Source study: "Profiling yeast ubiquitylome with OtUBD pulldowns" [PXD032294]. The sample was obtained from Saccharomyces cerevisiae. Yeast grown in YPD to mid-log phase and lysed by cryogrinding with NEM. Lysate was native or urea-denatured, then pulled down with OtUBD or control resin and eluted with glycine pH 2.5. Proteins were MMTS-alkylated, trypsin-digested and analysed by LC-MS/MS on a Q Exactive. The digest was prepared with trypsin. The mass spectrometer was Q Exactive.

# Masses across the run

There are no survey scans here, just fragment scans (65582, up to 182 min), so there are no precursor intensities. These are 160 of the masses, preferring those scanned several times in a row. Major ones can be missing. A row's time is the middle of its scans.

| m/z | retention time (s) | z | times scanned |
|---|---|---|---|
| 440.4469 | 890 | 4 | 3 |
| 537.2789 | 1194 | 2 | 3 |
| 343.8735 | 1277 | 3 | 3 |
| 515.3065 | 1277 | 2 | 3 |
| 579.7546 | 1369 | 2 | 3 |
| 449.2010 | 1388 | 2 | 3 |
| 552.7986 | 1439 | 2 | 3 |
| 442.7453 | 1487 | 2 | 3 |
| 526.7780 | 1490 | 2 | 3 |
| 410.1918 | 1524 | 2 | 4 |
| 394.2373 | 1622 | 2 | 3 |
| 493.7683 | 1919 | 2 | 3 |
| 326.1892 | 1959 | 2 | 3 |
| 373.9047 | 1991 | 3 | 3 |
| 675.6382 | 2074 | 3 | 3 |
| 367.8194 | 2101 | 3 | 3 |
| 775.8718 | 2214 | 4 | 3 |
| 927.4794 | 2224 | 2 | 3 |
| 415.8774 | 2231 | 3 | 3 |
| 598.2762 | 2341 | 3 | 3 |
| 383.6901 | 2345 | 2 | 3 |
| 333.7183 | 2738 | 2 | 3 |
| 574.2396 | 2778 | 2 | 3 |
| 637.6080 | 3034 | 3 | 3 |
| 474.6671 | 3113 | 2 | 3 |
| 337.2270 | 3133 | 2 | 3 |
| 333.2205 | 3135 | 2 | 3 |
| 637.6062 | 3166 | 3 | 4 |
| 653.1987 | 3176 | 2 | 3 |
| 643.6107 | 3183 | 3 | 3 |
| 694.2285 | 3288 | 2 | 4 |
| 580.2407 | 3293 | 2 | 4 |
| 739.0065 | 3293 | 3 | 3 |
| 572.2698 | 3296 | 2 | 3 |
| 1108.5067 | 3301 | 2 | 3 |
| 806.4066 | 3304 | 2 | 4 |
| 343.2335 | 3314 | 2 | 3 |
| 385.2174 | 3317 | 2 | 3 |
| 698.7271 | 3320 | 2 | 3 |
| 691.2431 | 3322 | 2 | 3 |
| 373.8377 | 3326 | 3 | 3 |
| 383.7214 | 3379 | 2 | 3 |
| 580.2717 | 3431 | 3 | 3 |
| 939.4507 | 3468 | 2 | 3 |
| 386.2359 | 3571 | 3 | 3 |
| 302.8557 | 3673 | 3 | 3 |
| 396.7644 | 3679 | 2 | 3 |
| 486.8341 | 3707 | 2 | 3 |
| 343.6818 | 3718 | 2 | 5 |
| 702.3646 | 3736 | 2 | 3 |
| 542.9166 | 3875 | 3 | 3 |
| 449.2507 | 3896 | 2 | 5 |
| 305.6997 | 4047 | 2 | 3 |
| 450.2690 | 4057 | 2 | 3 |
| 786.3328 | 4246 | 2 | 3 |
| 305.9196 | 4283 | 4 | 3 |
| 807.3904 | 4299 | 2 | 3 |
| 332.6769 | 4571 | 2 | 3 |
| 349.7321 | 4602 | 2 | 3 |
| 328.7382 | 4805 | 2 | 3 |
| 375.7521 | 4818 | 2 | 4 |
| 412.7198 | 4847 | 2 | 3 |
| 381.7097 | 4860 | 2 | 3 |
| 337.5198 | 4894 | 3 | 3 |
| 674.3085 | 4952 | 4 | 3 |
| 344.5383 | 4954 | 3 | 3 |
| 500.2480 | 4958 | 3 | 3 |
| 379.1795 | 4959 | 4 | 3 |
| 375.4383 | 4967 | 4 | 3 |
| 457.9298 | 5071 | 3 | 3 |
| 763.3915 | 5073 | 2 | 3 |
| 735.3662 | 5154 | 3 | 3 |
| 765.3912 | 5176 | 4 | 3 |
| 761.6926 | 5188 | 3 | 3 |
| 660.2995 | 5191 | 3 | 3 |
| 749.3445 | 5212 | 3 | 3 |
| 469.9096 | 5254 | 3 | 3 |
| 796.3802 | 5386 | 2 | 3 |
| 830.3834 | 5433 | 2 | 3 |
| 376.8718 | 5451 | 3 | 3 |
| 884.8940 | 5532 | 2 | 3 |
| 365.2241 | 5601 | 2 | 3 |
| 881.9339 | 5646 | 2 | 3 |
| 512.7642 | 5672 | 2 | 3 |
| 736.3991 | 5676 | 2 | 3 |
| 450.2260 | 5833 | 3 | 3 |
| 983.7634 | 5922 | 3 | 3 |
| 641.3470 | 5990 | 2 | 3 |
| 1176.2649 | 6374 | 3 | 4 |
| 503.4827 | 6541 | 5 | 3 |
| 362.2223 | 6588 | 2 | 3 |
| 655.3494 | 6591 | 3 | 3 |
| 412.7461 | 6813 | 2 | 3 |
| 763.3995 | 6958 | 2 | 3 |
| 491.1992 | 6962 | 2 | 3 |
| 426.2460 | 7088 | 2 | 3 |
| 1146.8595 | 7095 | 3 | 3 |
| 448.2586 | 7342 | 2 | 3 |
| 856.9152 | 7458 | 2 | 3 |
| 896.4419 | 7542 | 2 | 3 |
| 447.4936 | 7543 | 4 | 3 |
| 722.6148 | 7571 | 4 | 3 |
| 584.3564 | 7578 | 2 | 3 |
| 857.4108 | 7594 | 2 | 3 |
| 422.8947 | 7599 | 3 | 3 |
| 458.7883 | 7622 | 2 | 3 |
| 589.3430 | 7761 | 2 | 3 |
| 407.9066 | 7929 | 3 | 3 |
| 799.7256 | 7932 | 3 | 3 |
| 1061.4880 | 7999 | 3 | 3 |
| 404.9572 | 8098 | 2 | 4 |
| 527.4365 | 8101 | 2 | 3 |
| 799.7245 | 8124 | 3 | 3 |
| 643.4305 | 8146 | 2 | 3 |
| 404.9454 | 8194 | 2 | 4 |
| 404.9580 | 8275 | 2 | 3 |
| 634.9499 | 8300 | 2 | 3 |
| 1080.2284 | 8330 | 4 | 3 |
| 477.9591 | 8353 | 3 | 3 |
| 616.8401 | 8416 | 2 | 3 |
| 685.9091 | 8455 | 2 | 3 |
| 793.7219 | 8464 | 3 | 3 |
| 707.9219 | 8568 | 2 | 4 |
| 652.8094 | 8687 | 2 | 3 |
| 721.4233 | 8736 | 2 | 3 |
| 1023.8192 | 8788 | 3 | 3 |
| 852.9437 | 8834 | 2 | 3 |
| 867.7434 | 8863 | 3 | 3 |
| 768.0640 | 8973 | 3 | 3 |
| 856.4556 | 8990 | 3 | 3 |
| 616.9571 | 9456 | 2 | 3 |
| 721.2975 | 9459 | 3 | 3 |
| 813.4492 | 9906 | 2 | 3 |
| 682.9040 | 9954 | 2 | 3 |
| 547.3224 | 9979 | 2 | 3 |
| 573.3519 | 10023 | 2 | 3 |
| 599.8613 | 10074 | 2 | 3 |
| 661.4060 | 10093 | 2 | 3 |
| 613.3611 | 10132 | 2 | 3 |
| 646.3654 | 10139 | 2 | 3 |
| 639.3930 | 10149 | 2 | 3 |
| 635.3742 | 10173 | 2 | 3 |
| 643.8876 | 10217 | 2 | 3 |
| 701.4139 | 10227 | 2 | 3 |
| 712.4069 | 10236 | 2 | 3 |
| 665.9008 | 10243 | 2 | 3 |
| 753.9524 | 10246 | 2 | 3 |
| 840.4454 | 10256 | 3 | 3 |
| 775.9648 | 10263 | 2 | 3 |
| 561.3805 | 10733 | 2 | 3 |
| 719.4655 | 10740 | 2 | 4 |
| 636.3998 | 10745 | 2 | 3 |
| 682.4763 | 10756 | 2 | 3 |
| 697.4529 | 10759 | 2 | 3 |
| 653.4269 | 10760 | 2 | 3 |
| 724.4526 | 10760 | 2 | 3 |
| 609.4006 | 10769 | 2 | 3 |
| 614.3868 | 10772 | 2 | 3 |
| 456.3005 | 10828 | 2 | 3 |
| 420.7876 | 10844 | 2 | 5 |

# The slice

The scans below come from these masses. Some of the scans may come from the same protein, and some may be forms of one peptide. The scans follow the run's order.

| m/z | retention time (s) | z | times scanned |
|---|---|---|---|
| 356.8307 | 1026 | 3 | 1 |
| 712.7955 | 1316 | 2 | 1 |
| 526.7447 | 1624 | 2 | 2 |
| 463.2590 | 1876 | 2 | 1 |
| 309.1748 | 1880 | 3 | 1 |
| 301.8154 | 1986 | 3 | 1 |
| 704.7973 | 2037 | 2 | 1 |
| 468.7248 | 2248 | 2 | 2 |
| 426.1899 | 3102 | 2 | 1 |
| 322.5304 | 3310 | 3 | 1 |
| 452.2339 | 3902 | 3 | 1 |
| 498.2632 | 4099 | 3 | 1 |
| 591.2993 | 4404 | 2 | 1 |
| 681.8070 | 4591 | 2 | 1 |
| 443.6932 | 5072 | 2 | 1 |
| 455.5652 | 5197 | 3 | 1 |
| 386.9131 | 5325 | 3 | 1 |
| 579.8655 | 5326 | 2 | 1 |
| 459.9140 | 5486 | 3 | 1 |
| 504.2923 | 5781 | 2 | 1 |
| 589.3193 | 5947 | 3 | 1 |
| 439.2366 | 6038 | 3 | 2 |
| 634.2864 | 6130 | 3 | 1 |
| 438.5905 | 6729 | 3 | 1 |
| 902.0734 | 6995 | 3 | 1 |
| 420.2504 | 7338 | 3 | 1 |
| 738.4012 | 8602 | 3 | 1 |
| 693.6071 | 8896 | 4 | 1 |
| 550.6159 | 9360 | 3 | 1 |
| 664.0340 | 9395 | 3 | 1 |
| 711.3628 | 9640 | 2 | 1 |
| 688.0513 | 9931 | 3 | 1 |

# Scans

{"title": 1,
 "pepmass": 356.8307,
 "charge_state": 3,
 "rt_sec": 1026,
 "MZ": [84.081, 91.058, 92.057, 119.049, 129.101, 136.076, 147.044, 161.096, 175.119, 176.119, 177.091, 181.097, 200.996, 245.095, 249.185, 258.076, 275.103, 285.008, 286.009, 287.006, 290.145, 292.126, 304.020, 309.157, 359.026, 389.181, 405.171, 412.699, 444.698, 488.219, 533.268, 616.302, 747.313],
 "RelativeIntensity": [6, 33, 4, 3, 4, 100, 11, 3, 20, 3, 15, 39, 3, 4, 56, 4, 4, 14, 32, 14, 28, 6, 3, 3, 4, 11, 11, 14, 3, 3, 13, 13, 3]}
First choice: YQPM(+15.99)KDDR (confidence 0.99)
Protein: Flavin carrier protein 2 (FLC2, P39719)
Assigned peaks: 175.119 (y1), 290.145 (y2), 405.171 (y3), 533.268 (y4), 292.126 (b2), 389.181 (b3), 616.302 (y5-CH4SO), 444.698 (y7-NH3++), 275.103 (b2-NH3), 245.095 (int(PM(+15.99))), 488.219 (int(PM(+15.99)KD)), 84.081 (imm K-NH3), 136.076 (imm Y)

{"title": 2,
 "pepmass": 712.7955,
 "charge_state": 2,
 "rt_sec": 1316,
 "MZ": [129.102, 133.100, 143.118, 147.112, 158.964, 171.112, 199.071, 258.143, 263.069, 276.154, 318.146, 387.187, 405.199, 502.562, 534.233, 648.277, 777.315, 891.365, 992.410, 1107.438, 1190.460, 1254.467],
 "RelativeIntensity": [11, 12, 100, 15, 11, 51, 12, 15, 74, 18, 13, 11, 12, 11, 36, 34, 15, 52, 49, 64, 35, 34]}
First choice: AVM(+15.99)DTNENEEEK (confidence 0.99)
Protein: Flavin carrier protein 2 (FLC2, P39719)
Assigned peaks: 147.112 (y1), 276.154 (y2), 405.199 (y3), 992.410 (y8), 1107.438 (y9), 1254.467 (y10), 171.112 (b2), 318.146 (b3), 534.233 (b5), 648.277 (b6), 777.315 (b7), 891.365 (b8), 129.102 (y1-H2O), 258.143 (y2-H2O), 387.187 (y3-H2O), 143.118 (a2), 263.069 (int(M(+15.99)D))

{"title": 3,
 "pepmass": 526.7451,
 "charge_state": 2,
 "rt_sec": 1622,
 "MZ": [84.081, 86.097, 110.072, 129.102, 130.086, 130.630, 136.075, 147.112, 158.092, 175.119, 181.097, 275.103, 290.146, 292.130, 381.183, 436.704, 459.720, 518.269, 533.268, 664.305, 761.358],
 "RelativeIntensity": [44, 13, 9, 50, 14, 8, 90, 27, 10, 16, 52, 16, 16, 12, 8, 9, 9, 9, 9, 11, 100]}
Against scan 1, this peptide measures about 15.99 Da lighter. Shared peaks include scan 1's b2, y1, y2 and y4.
First choice: YQPMKDDR (confidence 0.99)
Protein: Flavin carrier protein 2 (FLC2, P39719)
Assigned peaks: 175.119 (y1), 290.146 (y2), 533.268 (y4), 664.305 (y5), 761.358 (y6), 381.183 (y6++), 292.130 (b2), 158.092 (y1-NH3), 436.704 (y7-NH3++), 275.103 (b2-NH3), 84.081 (imm K-NH3), 136.075 (imm Y)

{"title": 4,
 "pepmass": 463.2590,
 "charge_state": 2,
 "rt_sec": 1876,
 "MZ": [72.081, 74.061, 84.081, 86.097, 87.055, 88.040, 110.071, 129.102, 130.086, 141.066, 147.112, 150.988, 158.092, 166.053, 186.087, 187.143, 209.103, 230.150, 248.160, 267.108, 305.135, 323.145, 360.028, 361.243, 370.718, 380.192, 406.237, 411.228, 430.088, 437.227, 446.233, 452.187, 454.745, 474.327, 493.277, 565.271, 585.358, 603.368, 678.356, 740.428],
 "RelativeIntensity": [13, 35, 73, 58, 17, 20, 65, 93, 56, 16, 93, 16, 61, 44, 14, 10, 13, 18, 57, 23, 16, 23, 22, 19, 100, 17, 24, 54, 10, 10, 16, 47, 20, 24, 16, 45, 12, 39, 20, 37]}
First choice: NAHEILTK (confidence 0.99)
Protein: UPF0674 endoplasmic reticulum membrane protein YNR021W (YNR021W, P53723)
Assigned peaks: 147.112 (y1), 248.160 (y2), 361.243 (y3), 474.327 (y4), 603.368 (y5), 740.428 (y6), 370.718 (y6++), 406.237 (y7++), 186.087 (b2), 323.145 (b3), 452.187 (b4), 565.271 (b5), 678.356 (b6), 129.102 (y1-H2O), 130.086 (y1-NH3), 230.150 (y2-H2O), 585.358 (y5-H2O), 305.135 (b3-H2O), 87.055 (a1), 158.092 (a2), 454.745 (parent-NH3++), 209.103 (int(AH)), 267.108 (int(HE)), 380.192 (int(HEI)), 493.277 (int(HEIL)), 74.061 (imm T), 84.081 (imm K-NH3), 86.097 (imm L/I), 110.071 (imm H)

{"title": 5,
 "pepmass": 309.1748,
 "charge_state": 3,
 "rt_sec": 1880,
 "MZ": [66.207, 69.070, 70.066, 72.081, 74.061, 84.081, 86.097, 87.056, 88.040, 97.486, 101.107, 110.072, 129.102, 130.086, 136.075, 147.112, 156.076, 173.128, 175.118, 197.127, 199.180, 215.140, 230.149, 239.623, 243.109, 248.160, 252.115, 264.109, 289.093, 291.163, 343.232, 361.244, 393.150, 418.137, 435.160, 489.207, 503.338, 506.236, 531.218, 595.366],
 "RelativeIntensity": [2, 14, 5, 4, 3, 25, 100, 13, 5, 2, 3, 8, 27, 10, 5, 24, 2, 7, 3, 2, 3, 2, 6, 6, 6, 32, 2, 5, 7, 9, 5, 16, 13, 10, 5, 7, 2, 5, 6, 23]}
Same neutral mass as scan 4, at another charge and at about the same time. The peaks in common include scan 4's y1, y2 and y3.
First choice: NAHEILTK (confidence 0.85)
Protein: UPF0674 endoplasmic reticulum membrane protein YNR021W (YNR021W, P53723)
Assigned peaks: 147.112 (y1), 74.061 (y1++), 248.160 (y2), 361.244 (y3), 129.102 (y1-H2O), 130.086 (y1-NH3), 230.149 (y2-H2O), 343.232 (y3-H2O), 435.160 (b4-NH3), 87.056 (a1), 197.127 (int(LT-H2O)), 215.140 (int(LT)), 84.081 (imm K-NH3), 86.097 (imm L/I), 101.107 (imm K), 110.072 (imm H)

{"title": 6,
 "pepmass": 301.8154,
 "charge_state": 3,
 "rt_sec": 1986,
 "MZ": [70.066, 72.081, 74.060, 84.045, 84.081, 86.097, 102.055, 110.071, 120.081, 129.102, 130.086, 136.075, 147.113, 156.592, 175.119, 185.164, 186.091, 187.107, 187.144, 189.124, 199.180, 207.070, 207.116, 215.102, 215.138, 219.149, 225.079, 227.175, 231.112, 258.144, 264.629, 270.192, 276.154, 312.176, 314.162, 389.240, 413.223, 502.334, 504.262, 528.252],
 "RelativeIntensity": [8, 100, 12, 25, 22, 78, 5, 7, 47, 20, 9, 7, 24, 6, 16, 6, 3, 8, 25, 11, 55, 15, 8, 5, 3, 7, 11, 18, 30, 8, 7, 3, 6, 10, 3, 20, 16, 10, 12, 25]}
First choice: EFVDTHR (confidence 0.99)
Protein: Minichromosome maintenance protein 5 (MCM5, P29496)
Assigned peaks: 175.119 (y1), 312.176 (y2), 156.592 (y2++), 413.223 (y3), 207.116 (y3++), 528.252 (y4), 264.629 (y4++), 314.162 (y5++), 102.055 (a1), 72.081 (imm V), 74.060 (imm T), 84.045 (imm E-H2O), 110.071 (imm H), 120.081 (imm F)

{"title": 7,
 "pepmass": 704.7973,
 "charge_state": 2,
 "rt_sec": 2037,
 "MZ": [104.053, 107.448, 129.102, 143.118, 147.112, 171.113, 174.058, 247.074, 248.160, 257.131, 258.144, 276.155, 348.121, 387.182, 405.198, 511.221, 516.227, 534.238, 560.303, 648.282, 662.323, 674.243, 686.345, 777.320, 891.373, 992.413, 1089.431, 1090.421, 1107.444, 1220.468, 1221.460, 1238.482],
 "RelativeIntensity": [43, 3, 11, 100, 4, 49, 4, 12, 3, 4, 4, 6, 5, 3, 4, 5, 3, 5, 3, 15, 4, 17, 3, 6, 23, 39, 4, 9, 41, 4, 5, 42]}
Against scan 2, the neutral mass is about 16.00 Da lighter. The peaks in common include scan 2's b2, y1, y2, y3, y8 and y9. Shifted by that mass: that scan's y10 to 1238.482.
First choice: AVMDTNENEEEK (confidence 0.99)
Protein: Flavin carrier protein 2 (FLC2, P39719)
Assigned peaks: 147.112 (y1), 276.155 (y2), 405.198 (y3), 534.238 (y4), 648.282 (y5), 777.320 (y6), 891.373 (y7), 992.413 (y8), 1107.444 (y9), 1238.482 (y10), 171.113 (b2), 129.102 (y1-H2O), 258.144 (y2-H2O), 387.182 (y3-H2O), 516.227 (y4-H2O), 1089.431 (y9-H2O), 1090.421 (y9-NH3), 1220.468 (y10-H2O), 1221.460 (y10-NH3), 143.118 (a2), 247.074 (int(MD)), 348.121 (int(MDT)), 104.053 (imm M)

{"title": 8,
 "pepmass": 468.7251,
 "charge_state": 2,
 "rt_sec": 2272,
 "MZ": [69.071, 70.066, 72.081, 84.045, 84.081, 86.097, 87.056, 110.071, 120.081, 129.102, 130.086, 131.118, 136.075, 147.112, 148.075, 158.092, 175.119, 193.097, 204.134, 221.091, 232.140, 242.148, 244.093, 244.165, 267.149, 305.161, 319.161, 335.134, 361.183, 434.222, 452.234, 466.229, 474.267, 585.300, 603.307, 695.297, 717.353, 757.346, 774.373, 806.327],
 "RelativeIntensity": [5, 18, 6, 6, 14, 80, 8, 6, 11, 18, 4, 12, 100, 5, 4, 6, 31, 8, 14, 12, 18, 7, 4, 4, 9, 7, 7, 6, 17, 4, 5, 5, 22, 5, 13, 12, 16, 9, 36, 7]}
First choice: IQNDFDGK (confidence 0.99)
Protein: Flavin carrier protein 2 (FLC2, P39719)
Assigned peaks: 147.112 (y1), 204.134 (y2), 319.161 (y3), 466.229 (y4), 695.297 (y6), 242.148 (b2), 129.102 (y1-H2O), 130.086 (y1-NH3), 806.327 (y7-NH3), 84.045 (imm Q-NH3), 84.081 (imm K-NH3), 86.097 (imm L/I), 87.056 (imm N), 120.081 (imm F)

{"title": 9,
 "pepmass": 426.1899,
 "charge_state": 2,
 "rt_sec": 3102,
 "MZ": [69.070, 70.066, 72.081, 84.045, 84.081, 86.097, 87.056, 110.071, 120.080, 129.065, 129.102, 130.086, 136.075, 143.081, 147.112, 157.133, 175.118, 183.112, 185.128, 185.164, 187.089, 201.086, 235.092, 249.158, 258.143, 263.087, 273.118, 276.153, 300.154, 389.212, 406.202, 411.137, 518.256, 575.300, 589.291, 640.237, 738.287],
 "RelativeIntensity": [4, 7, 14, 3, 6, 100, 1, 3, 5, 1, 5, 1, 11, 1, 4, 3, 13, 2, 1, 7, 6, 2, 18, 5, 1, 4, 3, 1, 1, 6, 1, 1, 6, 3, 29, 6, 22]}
First choice: IC(+45.99)AEVDR (confidence 0.99)
Protein: GPI transamidase component GPI16 (GPI16, P38875)
Assigned peaks: 175.118 (y1), 389.212 (y3), 518.256 (y4), 589.291 (y5), 738.287 (y6), 263.087 (b2), 273.118 (y2-NH3), 235.092 (a2), 201.086 (int(AE)), 300.154 (int(AEV)), 72.081 (imm V), 84.045 (imm E-H2O), 86.097 (imm L/I)

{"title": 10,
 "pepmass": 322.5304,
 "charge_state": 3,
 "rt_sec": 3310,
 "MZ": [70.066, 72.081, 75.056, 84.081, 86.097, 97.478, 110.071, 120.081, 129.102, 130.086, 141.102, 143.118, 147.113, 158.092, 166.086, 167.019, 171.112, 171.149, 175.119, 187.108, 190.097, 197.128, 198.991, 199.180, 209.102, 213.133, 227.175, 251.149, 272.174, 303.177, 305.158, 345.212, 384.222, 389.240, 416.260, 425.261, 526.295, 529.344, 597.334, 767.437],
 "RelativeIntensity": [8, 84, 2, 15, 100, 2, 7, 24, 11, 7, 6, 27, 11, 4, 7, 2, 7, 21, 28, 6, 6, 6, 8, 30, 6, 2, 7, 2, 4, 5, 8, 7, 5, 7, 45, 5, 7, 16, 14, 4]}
First choice: VVGIAHLEK (confidence 0.99)
Protein: Superkiller protein 3 (SKI3, P17883)
Assigned peaks: 147.113 (y1), 389.240 (y3), 526.295 (y4), 597.334 (y5), 767.437 (y7), 384.222 (y7++), 129.102 (y1-H2O), 130.086 (y1-NH3), 171.149 (a2), 143.118 (int(GI-CO)), 171.112 (int(GI)), 209.102 (int(AH)), 251.149 (int(HL)), 72.081 (imm V), 84.081 (imm K-NH3), 86.097 (imm L/I), 110.071 (imm H)

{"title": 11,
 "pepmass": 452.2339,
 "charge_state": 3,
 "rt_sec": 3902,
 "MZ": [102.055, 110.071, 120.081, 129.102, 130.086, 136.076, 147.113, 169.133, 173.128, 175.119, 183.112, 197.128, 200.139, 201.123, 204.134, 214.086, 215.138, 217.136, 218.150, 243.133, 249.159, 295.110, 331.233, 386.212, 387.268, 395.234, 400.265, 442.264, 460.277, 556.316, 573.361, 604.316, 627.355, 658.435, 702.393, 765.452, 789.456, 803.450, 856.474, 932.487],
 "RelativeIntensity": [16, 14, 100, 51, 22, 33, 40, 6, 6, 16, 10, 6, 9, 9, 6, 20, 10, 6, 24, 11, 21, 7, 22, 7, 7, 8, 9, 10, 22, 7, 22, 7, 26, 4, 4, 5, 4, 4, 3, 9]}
First choice: FM(+15.99)KETELELAK (confidence 0.99)
Protein: UPF0674 endoplasmic reticulum membrane protein YNR021W (YNR021W, P53723)
Assigned peaks: 147.113 (y1), 218.150 (y2), 331.233 (y3), 460.277 (y4), 573.361 (y5), 803.450 (y7), 932.487 (y8), 604.316 (y10++), 295.110 (b2), 129.102 (y1-H2O), 130.086 (y1-NH3), 200.139 (y2-H2O), 201.123 (y2-NH3), 442.264 (y4-H2O), 215.138 (int(EL-CO)), 243.133 (int(EL)), 102.055 (imm E), 120.081 (imm F)

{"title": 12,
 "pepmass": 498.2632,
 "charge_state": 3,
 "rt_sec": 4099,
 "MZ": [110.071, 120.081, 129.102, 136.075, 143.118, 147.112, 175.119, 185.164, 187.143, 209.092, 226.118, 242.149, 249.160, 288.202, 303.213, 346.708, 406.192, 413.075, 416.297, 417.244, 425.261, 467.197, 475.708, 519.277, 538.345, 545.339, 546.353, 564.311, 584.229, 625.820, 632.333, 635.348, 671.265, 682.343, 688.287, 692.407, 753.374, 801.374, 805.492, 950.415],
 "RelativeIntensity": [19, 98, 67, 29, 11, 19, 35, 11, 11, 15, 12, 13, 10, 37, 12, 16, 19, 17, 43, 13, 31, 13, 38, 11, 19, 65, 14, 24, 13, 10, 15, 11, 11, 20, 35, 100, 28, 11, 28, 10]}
First choice: NKNDSELFELRK (confidence 0.99)
Protein: Flavin carrier protein 2 (FLC2, P39719)
Assigned peaks: 147.112 (y1), 303.213 (y2), 416.297 (y3), 545.339 (y4), 692.407 (y5), 346.708 (y5++), 805.492 (y6), 625.820 (y10++), 688.287 (b6), 801.374 (b7), 129.102 (y1-H2O), 226.118 (b2-NH3), 671.265 (b6-NH3), 120.081 (imm F)
Likely also present: GALAYIGSDK [z=2] - 242.149 (b3), 406.192 (y4), 519.277 (y5), 682.343 (y6), 753.374 (y7)

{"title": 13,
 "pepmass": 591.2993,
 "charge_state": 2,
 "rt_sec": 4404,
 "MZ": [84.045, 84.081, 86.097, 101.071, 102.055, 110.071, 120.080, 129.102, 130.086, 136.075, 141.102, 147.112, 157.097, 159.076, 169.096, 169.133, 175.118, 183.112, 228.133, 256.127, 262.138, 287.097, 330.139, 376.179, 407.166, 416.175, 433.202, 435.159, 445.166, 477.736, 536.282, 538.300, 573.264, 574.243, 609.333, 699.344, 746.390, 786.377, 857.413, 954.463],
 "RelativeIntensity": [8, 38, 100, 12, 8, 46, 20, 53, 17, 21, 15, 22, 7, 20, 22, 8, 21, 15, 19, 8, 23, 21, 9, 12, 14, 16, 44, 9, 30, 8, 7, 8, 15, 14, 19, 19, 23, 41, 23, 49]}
First choice: LNPASYYTPR (confidence 0.99)
Protein: Putative cyclin-dependent kinase inhibitor SPL2 (SPL2, P38839)
Assigned peaks: 175.118 (y1), 536.282 (y4), 699.344 (y5), 786.377 (y6), 857.413 (y7), 954.463 (y8), 477.736 (y8++), 228.133 (b2), 256.127 (int(PAS)), 86.097 (imm L/I), 136.075 (imm Y)

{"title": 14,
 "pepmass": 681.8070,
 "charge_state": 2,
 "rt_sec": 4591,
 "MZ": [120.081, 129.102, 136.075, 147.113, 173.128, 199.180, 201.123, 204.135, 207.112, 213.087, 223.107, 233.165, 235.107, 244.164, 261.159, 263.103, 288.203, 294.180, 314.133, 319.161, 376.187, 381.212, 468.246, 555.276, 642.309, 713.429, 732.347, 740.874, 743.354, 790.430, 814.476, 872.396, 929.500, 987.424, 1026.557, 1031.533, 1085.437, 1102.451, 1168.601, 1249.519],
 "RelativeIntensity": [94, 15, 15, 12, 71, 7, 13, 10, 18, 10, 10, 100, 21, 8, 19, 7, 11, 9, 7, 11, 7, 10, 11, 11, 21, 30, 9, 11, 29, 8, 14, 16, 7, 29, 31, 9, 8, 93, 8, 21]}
First choice: LFDDETSSSSFK (confidence 0.99)
Protein: Flavin carrier protein 2 (FLC2, P39719)
Assigned peaks: 147.113 (y1), 294.180 (y2), 381.212 (y3), 468.246 (y4), 555.276 (y5), 642.309 (y6), 743.354 (y7), 872.396 (y8), 987.424 (y9), 1102.451 (y10), 1249.519 (y11), 261.159 (b2), 376.187 (b3), 129.102 (y1-H2O), 233.165 (a2), 207.112 (int(SF-CO)), 235.107 (int(SF)), 263.103 (int(FD)), 120.081 (imm F)

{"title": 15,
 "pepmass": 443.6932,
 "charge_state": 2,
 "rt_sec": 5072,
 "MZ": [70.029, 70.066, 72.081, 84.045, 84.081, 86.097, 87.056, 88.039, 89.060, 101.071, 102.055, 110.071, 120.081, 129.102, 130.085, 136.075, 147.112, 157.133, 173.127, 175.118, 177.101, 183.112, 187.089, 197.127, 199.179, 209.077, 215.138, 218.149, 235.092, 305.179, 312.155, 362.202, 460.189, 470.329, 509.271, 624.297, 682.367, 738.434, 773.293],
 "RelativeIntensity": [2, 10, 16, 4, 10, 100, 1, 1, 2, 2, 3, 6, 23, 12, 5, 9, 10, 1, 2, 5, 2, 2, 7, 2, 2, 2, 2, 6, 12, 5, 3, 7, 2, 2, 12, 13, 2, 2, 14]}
First choice: IC(+45.99)DFGSAK (confidence 0.75) or LC(+45.99)DFGSAK (confidence 0.20)
Protein: Protein kinase MCK1 (MCK1, P21965) (or a close relative)
Assigned peaks for the first candidate: 147.112 (y1), 218.149 (y2), 305.179 (y3), 362.202 (y4), 509.271 (y5), 624.297 (y6), 773.293 (y7), 129.102 (y1-H2O), 130.085 (y1-NH3), 235.092 (a2), 84.081 (imm K-NH3), 86.097 (imm L/I), 88.039 (imm D), 120.081 (imm F)

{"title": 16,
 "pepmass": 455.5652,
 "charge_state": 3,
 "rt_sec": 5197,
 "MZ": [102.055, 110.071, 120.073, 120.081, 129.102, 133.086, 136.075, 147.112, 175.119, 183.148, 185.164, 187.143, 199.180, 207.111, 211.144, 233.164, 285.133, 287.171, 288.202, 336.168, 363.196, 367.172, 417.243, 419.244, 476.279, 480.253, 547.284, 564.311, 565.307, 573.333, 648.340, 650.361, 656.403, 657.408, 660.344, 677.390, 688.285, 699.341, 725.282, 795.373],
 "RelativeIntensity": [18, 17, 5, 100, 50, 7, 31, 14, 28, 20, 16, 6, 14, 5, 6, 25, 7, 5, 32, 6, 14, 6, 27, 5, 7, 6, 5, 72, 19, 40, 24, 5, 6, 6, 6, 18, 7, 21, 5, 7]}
Relative to scan 12, the neutral mass is about 128.09 Da lighter. Shared peaks include that scan's b6. Moved by the same mass: scan 12's y2 to 175.119 (y1 here), y3 to 288.202 (y2 here), y4 to 417.243 (y3 here), y5 to 564.311 (y4 here), y6 to 677.390 (y5 here).
First choice: NKNDSELFELR (confidence 0.99)
Protein: Flavin carrier protein 2 (FLC2, P39719)
Assigned peaks: 175.119 (y1), 288.202 (y2), 417.243 (y3), 564.311 (y4), 677.390 (y5), 688.285 (b6), 547.284 (y4-NH3), 102.055 (imm E), 120.081 (imm F)

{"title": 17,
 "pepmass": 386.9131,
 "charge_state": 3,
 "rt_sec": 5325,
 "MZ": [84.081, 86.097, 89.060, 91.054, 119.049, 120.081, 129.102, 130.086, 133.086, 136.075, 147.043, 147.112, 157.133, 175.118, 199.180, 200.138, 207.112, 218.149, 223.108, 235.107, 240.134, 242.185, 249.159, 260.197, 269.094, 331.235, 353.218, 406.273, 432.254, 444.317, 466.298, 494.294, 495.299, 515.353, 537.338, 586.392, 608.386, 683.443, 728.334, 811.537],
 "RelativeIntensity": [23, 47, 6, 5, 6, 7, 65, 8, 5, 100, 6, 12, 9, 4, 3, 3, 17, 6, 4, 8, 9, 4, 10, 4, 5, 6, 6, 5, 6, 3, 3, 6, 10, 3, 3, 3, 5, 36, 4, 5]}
First choice: YAIKPAALLAK (confidence 0.99)
Protein: Dolichyl-diphosphooligosaccharide--protein glycosyltransferase subunit STT3 (STT3, P39007)
Assigned peaks: 147.112 (y1), 218.149 (y2), 331.235 (y3), 444.317 (y4), 515.353 (y5), 586.392 (y6), 683.443 (y7), 811.537 (y8), 406.273 (y8++), 235.107 (b2), 129.102 (y1-H2O), 130.086 (y1-NH3), 200.138 (y2-H2O), 207.112 (a2), 240.134 (int(PAA)), 242.185 (int(IK)), 353.218 (int(PAAL)), 466.298 (int(PAALL)), 537.338 (int(PAALLA)), 84.081 (imm K-NH3), 86.097 (imm L/I), 136.075 (imm Y)

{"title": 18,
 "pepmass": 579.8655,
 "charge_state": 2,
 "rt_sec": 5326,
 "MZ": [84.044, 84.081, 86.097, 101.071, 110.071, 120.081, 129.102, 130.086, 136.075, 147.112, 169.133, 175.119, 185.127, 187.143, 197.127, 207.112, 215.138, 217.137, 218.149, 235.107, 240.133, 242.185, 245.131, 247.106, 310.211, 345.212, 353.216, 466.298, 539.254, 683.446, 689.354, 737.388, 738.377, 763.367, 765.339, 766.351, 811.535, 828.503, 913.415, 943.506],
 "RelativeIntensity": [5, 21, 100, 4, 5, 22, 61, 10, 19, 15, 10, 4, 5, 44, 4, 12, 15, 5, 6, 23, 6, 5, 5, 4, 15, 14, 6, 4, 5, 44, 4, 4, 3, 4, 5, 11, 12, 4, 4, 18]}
Same neutral mass as scan 17, in a different charge state and at about the same time. Shared peaks include scan 17's b2, y1, y2, y7 and y8.
First choice: YAIKPAALLAK (confidence 0.99)
Protein: Dolichyl-diphosphooligosaccharide--protein glycosyltransferase subunit STT3 (STT3, P39007)
Assigned peaks: 147.112 (y1), 218.149 (y2), 683.446 (y7), 811.535 (y8), 235.107 (b2), 828.503 (b8), 129.102 (y1-H2O), 130.086 (y1-NH3), 207.112 (a2), 185.127 (int(AI)), 240.133 (int(PAA)), 242.185 (int(IK)), 353.216 (int(PAAL)), 466.298 (int(PAALL)), 84.081 (imm K-NH3), 86.097 (imm L/I), 136.075 (imm Y)

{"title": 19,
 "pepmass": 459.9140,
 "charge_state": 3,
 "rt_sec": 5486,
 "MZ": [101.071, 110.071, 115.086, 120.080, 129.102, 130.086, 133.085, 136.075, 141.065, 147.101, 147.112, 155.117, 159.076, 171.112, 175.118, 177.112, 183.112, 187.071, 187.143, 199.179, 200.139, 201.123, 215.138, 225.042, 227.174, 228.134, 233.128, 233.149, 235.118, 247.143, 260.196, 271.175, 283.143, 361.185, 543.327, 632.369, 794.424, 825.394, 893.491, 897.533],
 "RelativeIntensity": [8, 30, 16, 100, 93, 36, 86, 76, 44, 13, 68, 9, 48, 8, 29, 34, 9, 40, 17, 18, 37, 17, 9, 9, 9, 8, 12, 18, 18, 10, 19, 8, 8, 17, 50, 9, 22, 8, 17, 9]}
First choice: ADAGGLVNHPWLK (confidence 0.99)
Protein: Serine/threonine-protein kinase SKY1 (SKY1, Q03656)
Assigned peaks: 147.112 (y1), 260.196 (y2), 543.327 (y4), 794.424 (y6), 893.491 (y7), 187.071 (b2), 129.102 (y1-H2O), 130.086 (y1-NH3), 159.076 (a2), 228.134 (int(GGL)), 110.071 (imm H)

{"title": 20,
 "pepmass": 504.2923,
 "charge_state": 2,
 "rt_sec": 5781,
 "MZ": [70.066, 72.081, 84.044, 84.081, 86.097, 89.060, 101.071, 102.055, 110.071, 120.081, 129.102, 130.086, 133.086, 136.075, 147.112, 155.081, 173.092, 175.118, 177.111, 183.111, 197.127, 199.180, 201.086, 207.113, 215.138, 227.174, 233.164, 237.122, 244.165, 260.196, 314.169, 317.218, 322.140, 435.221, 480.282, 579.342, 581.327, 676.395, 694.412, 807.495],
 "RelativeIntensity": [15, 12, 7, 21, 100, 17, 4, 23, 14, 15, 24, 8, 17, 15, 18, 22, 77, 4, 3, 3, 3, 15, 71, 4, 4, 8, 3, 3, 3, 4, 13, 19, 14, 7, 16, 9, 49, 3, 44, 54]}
First choice: AELLTYGLK (confidence 0.99)
Protein: Flavin carrier protein 2 (FLC2, P39719)
Assigned peaks: 147.112 (y1), 260.196 (y2), 317.218 (y3), 480.282 (y4), 581.327 (y5), 694.412 (y6), 807.495 (y7), 201.086 (b2), 314.169 (b3), 129.102 (y1-H2O), 130.086 (y1-NH3), 676.395 (y6-H2O), 173.092 (a2), 197.127 (int(LT-H2O)), 199.180 (int(LL-CO)), 215.138 (int(LT)), 227.174 (int(LL)), 322.140 (int(TYG)), 435.221 (int(LTYG)), 84.044 (imm E-H2O), 84.081 (imm K-NH3), 86.097 (imm L/I), 102.055 (imm E), 136.075 (imm Y)

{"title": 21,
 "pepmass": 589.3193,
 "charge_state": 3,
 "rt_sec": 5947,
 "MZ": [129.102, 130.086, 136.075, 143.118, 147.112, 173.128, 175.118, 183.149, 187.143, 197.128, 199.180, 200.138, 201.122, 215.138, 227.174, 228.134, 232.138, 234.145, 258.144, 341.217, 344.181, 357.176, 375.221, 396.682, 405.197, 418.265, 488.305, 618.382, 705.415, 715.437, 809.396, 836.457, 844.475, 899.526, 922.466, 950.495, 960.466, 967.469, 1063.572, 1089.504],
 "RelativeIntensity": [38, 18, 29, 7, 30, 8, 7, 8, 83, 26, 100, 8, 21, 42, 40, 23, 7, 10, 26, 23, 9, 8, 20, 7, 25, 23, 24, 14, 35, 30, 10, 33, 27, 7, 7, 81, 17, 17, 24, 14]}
First choice: SKHNLNDLENIIVEK (confidence 0.90)
Protein: Vacuolar membrane protein PEP3 (PEP3, P27801)
Assigned peaks: 147.112 (y1), 375.221 (y3), 488.305 (y4), 715.437 (y6), 844.475 (y7), 809.396 (b7), 405.197 (b7++), 922.466 (b8), 129.102 (y1-H2O), 130.086 (y1-NH3), 258.144 (y2-H2O), 396.682 (b7-NH3++), 341.217 (int(NII)), 357.176 (int(LEN))

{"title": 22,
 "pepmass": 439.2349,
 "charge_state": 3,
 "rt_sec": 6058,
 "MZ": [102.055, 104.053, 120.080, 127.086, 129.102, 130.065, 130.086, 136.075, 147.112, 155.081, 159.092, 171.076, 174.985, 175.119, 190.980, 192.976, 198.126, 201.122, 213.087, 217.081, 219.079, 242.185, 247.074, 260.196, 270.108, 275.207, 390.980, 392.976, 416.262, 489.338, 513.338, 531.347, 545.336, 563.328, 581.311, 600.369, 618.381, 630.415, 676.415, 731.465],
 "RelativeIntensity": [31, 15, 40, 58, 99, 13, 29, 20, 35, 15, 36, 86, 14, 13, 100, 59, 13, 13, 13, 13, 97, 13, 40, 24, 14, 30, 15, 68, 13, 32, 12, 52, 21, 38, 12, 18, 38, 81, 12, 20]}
First choice: GPDEWLETIKK (confidence 0.99)
Protein: Serine/threonine-protein phosphatase PP1-1 (SIT4, P20604)
Assigned peaks: 147.112 (y1), 275.207 (y2), 489.338 (y4), 618.381 (y5), 731.465 (y6), 581.311 (y9++), 155.081 (b2), 270.108 (b3), 129.102 (y1-H2O), 130.086 (y1-NH3), 600.369 (y5-H2O), 127.086 (a2), 102.055 (imm E), 159.092 (imm W)

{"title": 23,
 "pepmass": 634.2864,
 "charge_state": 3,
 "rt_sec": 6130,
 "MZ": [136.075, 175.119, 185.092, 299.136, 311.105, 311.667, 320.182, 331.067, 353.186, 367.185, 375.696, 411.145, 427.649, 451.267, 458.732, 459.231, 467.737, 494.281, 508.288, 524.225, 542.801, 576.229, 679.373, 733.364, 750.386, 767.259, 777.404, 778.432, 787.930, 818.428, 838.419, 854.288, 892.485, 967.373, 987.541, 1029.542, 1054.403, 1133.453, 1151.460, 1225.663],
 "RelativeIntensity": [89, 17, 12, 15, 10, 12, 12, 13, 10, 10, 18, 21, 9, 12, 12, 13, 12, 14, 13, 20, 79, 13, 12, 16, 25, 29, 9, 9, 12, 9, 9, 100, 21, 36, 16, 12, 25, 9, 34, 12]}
First choice: KLEHNQPSISY(+79.97)IC(+45.99)SR (confidence 0.99)
Protein: Protein kinase MCK1 (MCK1, P21965)
Assigned peaks: 175.119 (y1), 411.145 (y3), 524.225 (y4), 767.259 (y5), 854.288 (y6), 427.649 (y6++), 967.373 (y7), 1054.403 (y8), 1151.460 (y9), 576.229 (y9++), 508.288 (b4), 311.667 (b5++), 750.386 (b6), 375.696 (b6++), 467.737 (b8++), 1133.453 (y9-H2O), 733.364 (b6-NH3), 367.185 (b6-NH3++), 458.732 (b8-H2O++), 1029.542 (b9-H2O), 185.092 (int(PS)), 331.067 (int(SY(+79.97))), 136.075 (imm Y), 459.231 (b8-H2O++ isotope)

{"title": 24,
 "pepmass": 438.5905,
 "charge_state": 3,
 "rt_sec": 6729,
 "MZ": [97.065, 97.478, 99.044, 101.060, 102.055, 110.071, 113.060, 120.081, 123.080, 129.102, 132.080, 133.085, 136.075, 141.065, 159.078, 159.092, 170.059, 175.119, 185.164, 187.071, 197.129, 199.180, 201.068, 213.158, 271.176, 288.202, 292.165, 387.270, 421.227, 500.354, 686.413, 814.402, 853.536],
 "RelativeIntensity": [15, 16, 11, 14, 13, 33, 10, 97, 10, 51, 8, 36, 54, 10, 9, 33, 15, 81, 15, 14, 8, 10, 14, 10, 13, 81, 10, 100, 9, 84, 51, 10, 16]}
First choice: WKEALGELVIR (confidence 0.99)
Protein: Protein CBP3, mitochondrial (CBP3, P21560)
Assigned peaks: 175.119 (y1), 288.202 (y2), 387.270 (y3), 500.354 (y4), 686.413 (y6), 814.402 (b7), 271.176 (y2-NH3), 185.164 (int(LV-CO)), 187.071 (int(GE)), 213.158 (int(LV)), 102.055 (imm E), 159.092 (imm W)

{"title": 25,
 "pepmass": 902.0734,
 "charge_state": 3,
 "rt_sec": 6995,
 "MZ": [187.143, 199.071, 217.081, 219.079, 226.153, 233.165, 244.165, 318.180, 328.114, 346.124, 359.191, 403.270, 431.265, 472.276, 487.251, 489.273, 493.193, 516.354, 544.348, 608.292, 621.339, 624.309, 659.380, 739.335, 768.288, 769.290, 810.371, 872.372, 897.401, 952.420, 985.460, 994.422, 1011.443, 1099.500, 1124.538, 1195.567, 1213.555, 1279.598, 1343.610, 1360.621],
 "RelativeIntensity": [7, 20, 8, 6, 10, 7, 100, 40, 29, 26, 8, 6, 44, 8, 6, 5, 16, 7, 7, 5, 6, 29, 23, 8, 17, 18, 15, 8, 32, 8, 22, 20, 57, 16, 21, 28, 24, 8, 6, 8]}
First choice: no reliable match

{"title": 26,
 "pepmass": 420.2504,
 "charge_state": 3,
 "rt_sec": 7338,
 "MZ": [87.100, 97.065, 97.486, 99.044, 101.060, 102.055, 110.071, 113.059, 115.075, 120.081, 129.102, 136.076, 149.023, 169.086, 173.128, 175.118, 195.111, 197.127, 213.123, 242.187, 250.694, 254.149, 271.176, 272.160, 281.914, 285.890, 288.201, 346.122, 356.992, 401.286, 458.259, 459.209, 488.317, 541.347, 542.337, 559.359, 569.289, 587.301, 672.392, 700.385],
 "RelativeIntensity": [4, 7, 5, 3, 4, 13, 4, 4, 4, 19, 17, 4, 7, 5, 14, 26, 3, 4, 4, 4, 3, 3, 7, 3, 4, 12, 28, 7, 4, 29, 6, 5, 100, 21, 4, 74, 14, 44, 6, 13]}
First choice: KLSEEIASLLR (confidence 0.99)
Protein: Putative cyclin-dependent kinase inhibitor SPL2 (SPL2, P38839)
Assigned peaks: 175.118 (y1), 288.201 (y2), 401.286 (y3), 488.317 (y4), 559.359 (y5), 242.187 (b2), 458.259 (b4), 587.301 (b5), 700.385 (b6), 271.176 (y2-NH3), 541.347 (y5-H2O), 569.289 (b5-H2O), 672.392 (a6), 254.149 (int(IAS-H2O)), 272.160 (int(IAS)), 346.122 (int(SEE)), 459.209 (int(LSEE)), 102.055 (imm E)

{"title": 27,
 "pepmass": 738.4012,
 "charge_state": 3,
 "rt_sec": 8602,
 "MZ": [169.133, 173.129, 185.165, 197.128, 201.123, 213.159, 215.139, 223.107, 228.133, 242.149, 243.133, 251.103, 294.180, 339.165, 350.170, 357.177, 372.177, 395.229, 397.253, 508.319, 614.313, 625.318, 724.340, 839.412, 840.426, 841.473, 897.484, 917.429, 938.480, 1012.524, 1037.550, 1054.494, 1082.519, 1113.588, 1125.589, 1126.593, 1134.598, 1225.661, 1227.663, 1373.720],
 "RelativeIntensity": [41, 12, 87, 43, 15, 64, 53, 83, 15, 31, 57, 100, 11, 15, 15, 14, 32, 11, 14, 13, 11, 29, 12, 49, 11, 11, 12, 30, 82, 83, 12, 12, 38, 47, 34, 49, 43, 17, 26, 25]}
First choice: IEEVQLQFLTGNTELTHLK (confidence 0.90)
Protein: Vacuolar membrane protein PEP3 (PEP3, P27801)
Assigned peaks: 397.253 (y3), 841.473 (y7), 1012.524 (y9), 1113.588 (y10), 1373.720 (y12), 243.133 (b2), 372.177 (b3), 840.426 (b7), 938.480 (y8-NH3), 215.139 (a2), 339.165 (int(EVQ-H2O)), 357.177 (int(EVQ))

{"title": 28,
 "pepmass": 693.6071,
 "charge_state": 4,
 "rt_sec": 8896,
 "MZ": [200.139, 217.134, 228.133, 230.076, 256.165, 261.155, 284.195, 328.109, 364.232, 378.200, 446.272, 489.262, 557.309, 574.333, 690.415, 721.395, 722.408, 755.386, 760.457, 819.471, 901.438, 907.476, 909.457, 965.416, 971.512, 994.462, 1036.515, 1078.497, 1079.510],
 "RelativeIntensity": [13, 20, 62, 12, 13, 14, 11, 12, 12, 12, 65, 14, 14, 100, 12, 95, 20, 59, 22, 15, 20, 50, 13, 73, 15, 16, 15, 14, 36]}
First choice: VVGIAHLEKQEESDSIEWFQSALR (confidence 0.90)
Protein: Superkiller protein 3 (SKI3, P17883)
Assigned peaks: 446.272 (y4), 574.333 (y5), 721.395 (y6), 907.476 (y7), 1036.515 (y8), 256.165 (b3), 819.471 (b8), 557.309 (y5-NH3)

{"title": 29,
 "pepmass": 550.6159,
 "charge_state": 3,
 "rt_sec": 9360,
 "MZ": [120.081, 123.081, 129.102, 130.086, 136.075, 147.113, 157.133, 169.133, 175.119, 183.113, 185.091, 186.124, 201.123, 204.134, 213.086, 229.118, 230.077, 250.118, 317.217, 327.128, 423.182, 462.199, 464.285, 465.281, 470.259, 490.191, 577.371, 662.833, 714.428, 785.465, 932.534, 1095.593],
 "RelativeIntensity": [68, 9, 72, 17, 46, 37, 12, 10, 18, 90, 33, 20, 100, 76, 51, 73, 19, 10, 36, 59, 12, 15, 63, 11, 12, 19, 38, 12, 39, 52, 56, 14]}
First choice: LDPDNYFAHIFLGK (confidence 0.99)
Protein: Superkiller protein 3 (SKI3, P17883)
Assigned peaks: 147.113 (y1), 204.134 (y2), 317.217 (y3), 464.285 (y4), 577.371 (y5), 714.428 (y6), 785.465 (y7), 932.534 (y8), 1095.593 (y9), 662.833 (y11++), 229.118 (b2), 129.102 (y1-H2O), 130.086 (y1-NH3), 186.124 (y2-H2O), 423.182 (b4-H2O), 201.123 (a2), 185.091 (int(DP-CO)), 213.086 (int(DP)), 230.077 (int(DN)), 327.128 (int(PDN)), 490.191 (int(PDNY)), 120.081 (imm F), 136.075 (imm Y)

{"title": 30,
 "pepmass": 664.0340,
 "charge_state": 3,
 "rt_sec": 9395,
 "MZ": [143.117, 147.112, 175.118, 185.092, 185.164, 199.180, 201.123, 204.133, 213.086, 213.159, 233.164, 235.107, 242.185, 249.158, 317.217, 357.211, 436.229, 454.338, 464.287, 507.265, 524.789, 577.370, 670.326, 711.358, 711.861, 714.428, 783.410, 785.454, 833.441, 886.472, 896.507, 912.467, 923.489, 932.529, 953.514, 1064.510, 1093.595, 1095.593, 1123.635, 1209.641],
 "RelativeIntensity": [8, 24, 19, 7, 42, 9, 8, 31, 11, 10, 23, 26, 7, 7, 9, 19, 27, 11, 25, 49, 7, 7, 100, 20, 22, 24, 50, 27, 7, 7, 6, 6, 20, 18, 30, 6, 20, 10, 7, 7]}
Against scan 29, the neutral mass is about 340.25 Da heavier. Recurring here: that scan's y2, y3, y4, y5, y6, y7, y8 and y9.
First choice: VLKLDPDNYFAHIFLGK (confidence 0.99)
Protein: Superkiller protein 3 (SKI3, P17883)
Assigned peaks: 147.112 (y1), 204.133 (y2), 317.217 (y3), 464.287 (y4), 577.370 (y5), 714.428 (y6), 785.454 (y7), 932.529 (y8), 1095.593 (y9), 1209.641 (y10), 711.358 (y12++), 213.159 (b2), 454.338 (b4), 185.164 (a2), 357.211 (int(KLD)), 711.861 (y12++ isotope)

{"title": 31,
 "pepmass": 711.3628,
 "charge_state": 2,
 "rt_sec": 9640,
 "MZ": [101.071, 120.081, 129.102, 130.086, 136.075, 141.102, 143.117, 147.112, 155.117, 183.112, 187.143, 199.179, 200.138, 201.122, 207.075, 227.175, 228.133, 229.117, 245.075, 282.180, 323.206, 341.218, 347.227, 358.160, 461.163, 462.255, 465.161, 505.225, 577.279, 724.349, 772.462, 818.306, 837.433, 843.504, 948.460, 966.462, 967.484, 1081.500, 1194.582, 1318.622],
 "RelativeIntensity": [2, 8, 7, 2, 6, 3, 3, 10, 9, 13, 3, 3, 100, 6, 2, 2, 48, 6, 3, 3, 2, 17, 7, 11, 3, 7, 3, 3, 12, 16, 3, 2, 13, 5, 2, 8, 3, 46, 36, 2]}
First choice: NLIDELFDDTVK (confidence 0.99)
Protein: Probable tubulin--tyrosine ligase PBY1 (PBY1, P38254)
Assigned peaks: 147.112 (y1), 347.227 (y3), 462.255 (y4), 577.279 (y5), 724.349 (y6), 837.433 (y7), 1081.500 (y9), 1194.582 (y10), 228.133 (b2), 341.218 (b3), 129.102 (y1-H2O), 130.086 (y1-NH3), 948.460 (y8-H2O), 323.206 (b3-H2O), 200.138 (a2), 183.112 (int(TV-H2O)), 199.179 (int(LI-CO)), 201.122 (int(TV)), 227.175 (int(LI)), 229.117 (int(ID)), 245.075 (int(DE)), 358.160 (int(IDE)), 505.225 (int(DELF)), 120.081 (imm F)

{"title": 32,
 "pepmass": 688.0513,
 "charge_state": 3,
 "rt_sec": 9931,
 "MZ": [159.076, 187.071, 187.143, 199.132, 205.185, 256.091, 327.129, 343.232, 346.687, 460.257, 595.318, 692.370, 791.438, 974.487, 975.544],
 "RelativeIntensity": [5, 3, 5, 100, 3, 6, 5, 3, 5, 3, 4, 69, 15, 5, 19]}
First choice: DASAGLLAAGFIAIVPGYISR (confidence 0.90)
Protein: Dolichyl-diphosphooligosaccharide--protein glycosyltransferase subunit STT3 (STT3, P39007)
Assigned peaks: 595.318 (y5), 692.370 (y6), 346.687 (y6++), 791.438 (y7), 187.071 (b2), 974.487 (b11), 256.091 (b3-H2O), 327.129 (b4-H2O), 159.076 (a2)

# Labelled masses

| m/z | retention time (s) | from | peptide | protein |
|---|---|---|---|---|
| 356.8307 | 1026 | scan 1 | YQPM(+15.99)KDDR | FLC2 |
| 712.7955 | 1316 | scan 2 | AVM(+15.99)DTNENEEEK | FLC2 |
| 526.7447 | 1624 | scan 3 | YQPMKDDR | FLC2 |
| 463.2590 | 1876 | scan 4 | NAHEILTK | YNR021W |
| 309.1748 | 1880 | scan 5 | NAHEILTK | YNR021W |
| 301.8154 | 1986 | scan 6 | EFVDTHR | MCM5 |
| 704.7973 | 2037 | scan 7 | AVMDTNENEEEK | FLC2 |
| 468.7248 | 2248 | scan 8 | IQNDFDGK | FLC2 |
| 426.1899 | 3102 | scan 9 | IC(+45.99)AEVDR | GPI16 |
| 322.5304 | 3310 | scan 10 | VVGIAHLEK | SKI3 |
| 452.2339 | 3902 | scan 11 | FM(+15.99)KETELELAK | YNR021W |
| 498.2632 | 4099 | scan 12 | NKNDSELFELRK | FLC2 |
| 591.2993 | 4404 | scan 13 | LNPASYYTPR | SPL2 |
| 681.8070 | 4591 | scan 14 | LFDDETSSSSFK | FLC2 |
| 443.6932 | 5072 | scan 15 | IC(+45.99)DFGSAK (I or L uncertain) | MCK1 (or a close relative) |
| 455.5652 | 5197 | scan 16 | NKNDSELFELR | FLC2 |
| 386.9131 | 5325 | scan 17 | YAIKPAALLAK | STT3 |
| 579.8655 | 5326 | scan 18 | YAIKPAALLAK | STT3 |
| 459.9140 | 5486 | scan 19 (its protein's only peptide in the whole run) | ADAGGLVNHPWLK | SKY1 (rests on one peptide) |
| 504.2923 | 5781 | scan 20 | AELLTYGLK | FLC2 |
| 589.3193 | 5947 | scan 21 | SKHNLNDLENIIVEK | PEP3 |
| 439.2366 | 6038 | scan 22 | GPDEWLETIKK | SIT4 |
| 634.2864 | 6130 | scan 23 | KLEHNQPSISY(+79.97)IC(+45.99)SR | MCK1 |
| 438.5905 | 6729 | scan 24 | WKEALGELVIR | CBP3 |
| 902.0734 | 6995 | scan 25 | unlabelled | - |
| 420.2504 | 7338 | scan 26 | KLSEEIASLLR | SPL2 |
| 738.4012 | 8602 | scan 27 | IEEVQLQFLTGNTELTHLK | PEP3 |
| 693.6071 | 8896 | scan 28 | VVGIAHLEKQEESDSIEWFQSALR | SKI3 |
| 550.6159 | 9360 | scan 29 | LDPDNYFAHIFLGK | SKI3 |
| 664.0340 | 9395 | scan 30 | VLKLDPDNYFAHIFLGK | SKI3 |
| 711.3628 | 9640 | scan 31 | NLIDELFDDTVK | PBY1 |
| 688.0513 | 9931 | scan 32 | DASAGLLAAGFIAIVPGYISR | STT3 |

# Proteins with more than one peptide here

- Scans 1, 2, 3, 7, 8, 12, 14, 16 and 20: 7 peptides of Flavin carrier protein 2 (FLC2, P39719). These scans cover residues 86-94, 617-624, 631-662 and 682-693 of its 783 residues.
- Scans 4, 5 and 11: 2 peptides of UPF0674 endoplasmic reticulum membrane protein YNR021W (YNR021W, P53723). These scans cover residues 183-190 and 350-360 of its 404 residues.
- Scans 10, 28, 29 and 30: 4 peptides of Superkiller protein 3 (SKI3, P17883). These scans cover residues 30-46 and 707-730 of its 1432 residues.
- Scans 13 and 26: 2 peptides of Putative cyclin-dependent kinase inhibitor SPL2 (SPL2, P38839). These scans cover residues 57-67 and 74-83 of its 148 residues.
- Scans 15 and 23: 2 peptides of Protein kinase MCK1 (MCK1, P21965). These scans cover residues 181-203 of its 375 residues. 1 of the peptides could also come from a close relative.
- Scans 17, 18 and 32: 2 peptides of Dolichyl-diphosphooligosaccharide--protein glycosyltransferase subunit STT3 (STT3, P39007). These scans cover residues 139-159 and 438-448 of its 718 residues.
- Scans 21 and 27: 2 peptides of Vacuolar membrane protein PEP3 (PEP3, P27801). These scans cover residues 6-24 and 876-890 of its 918 residues.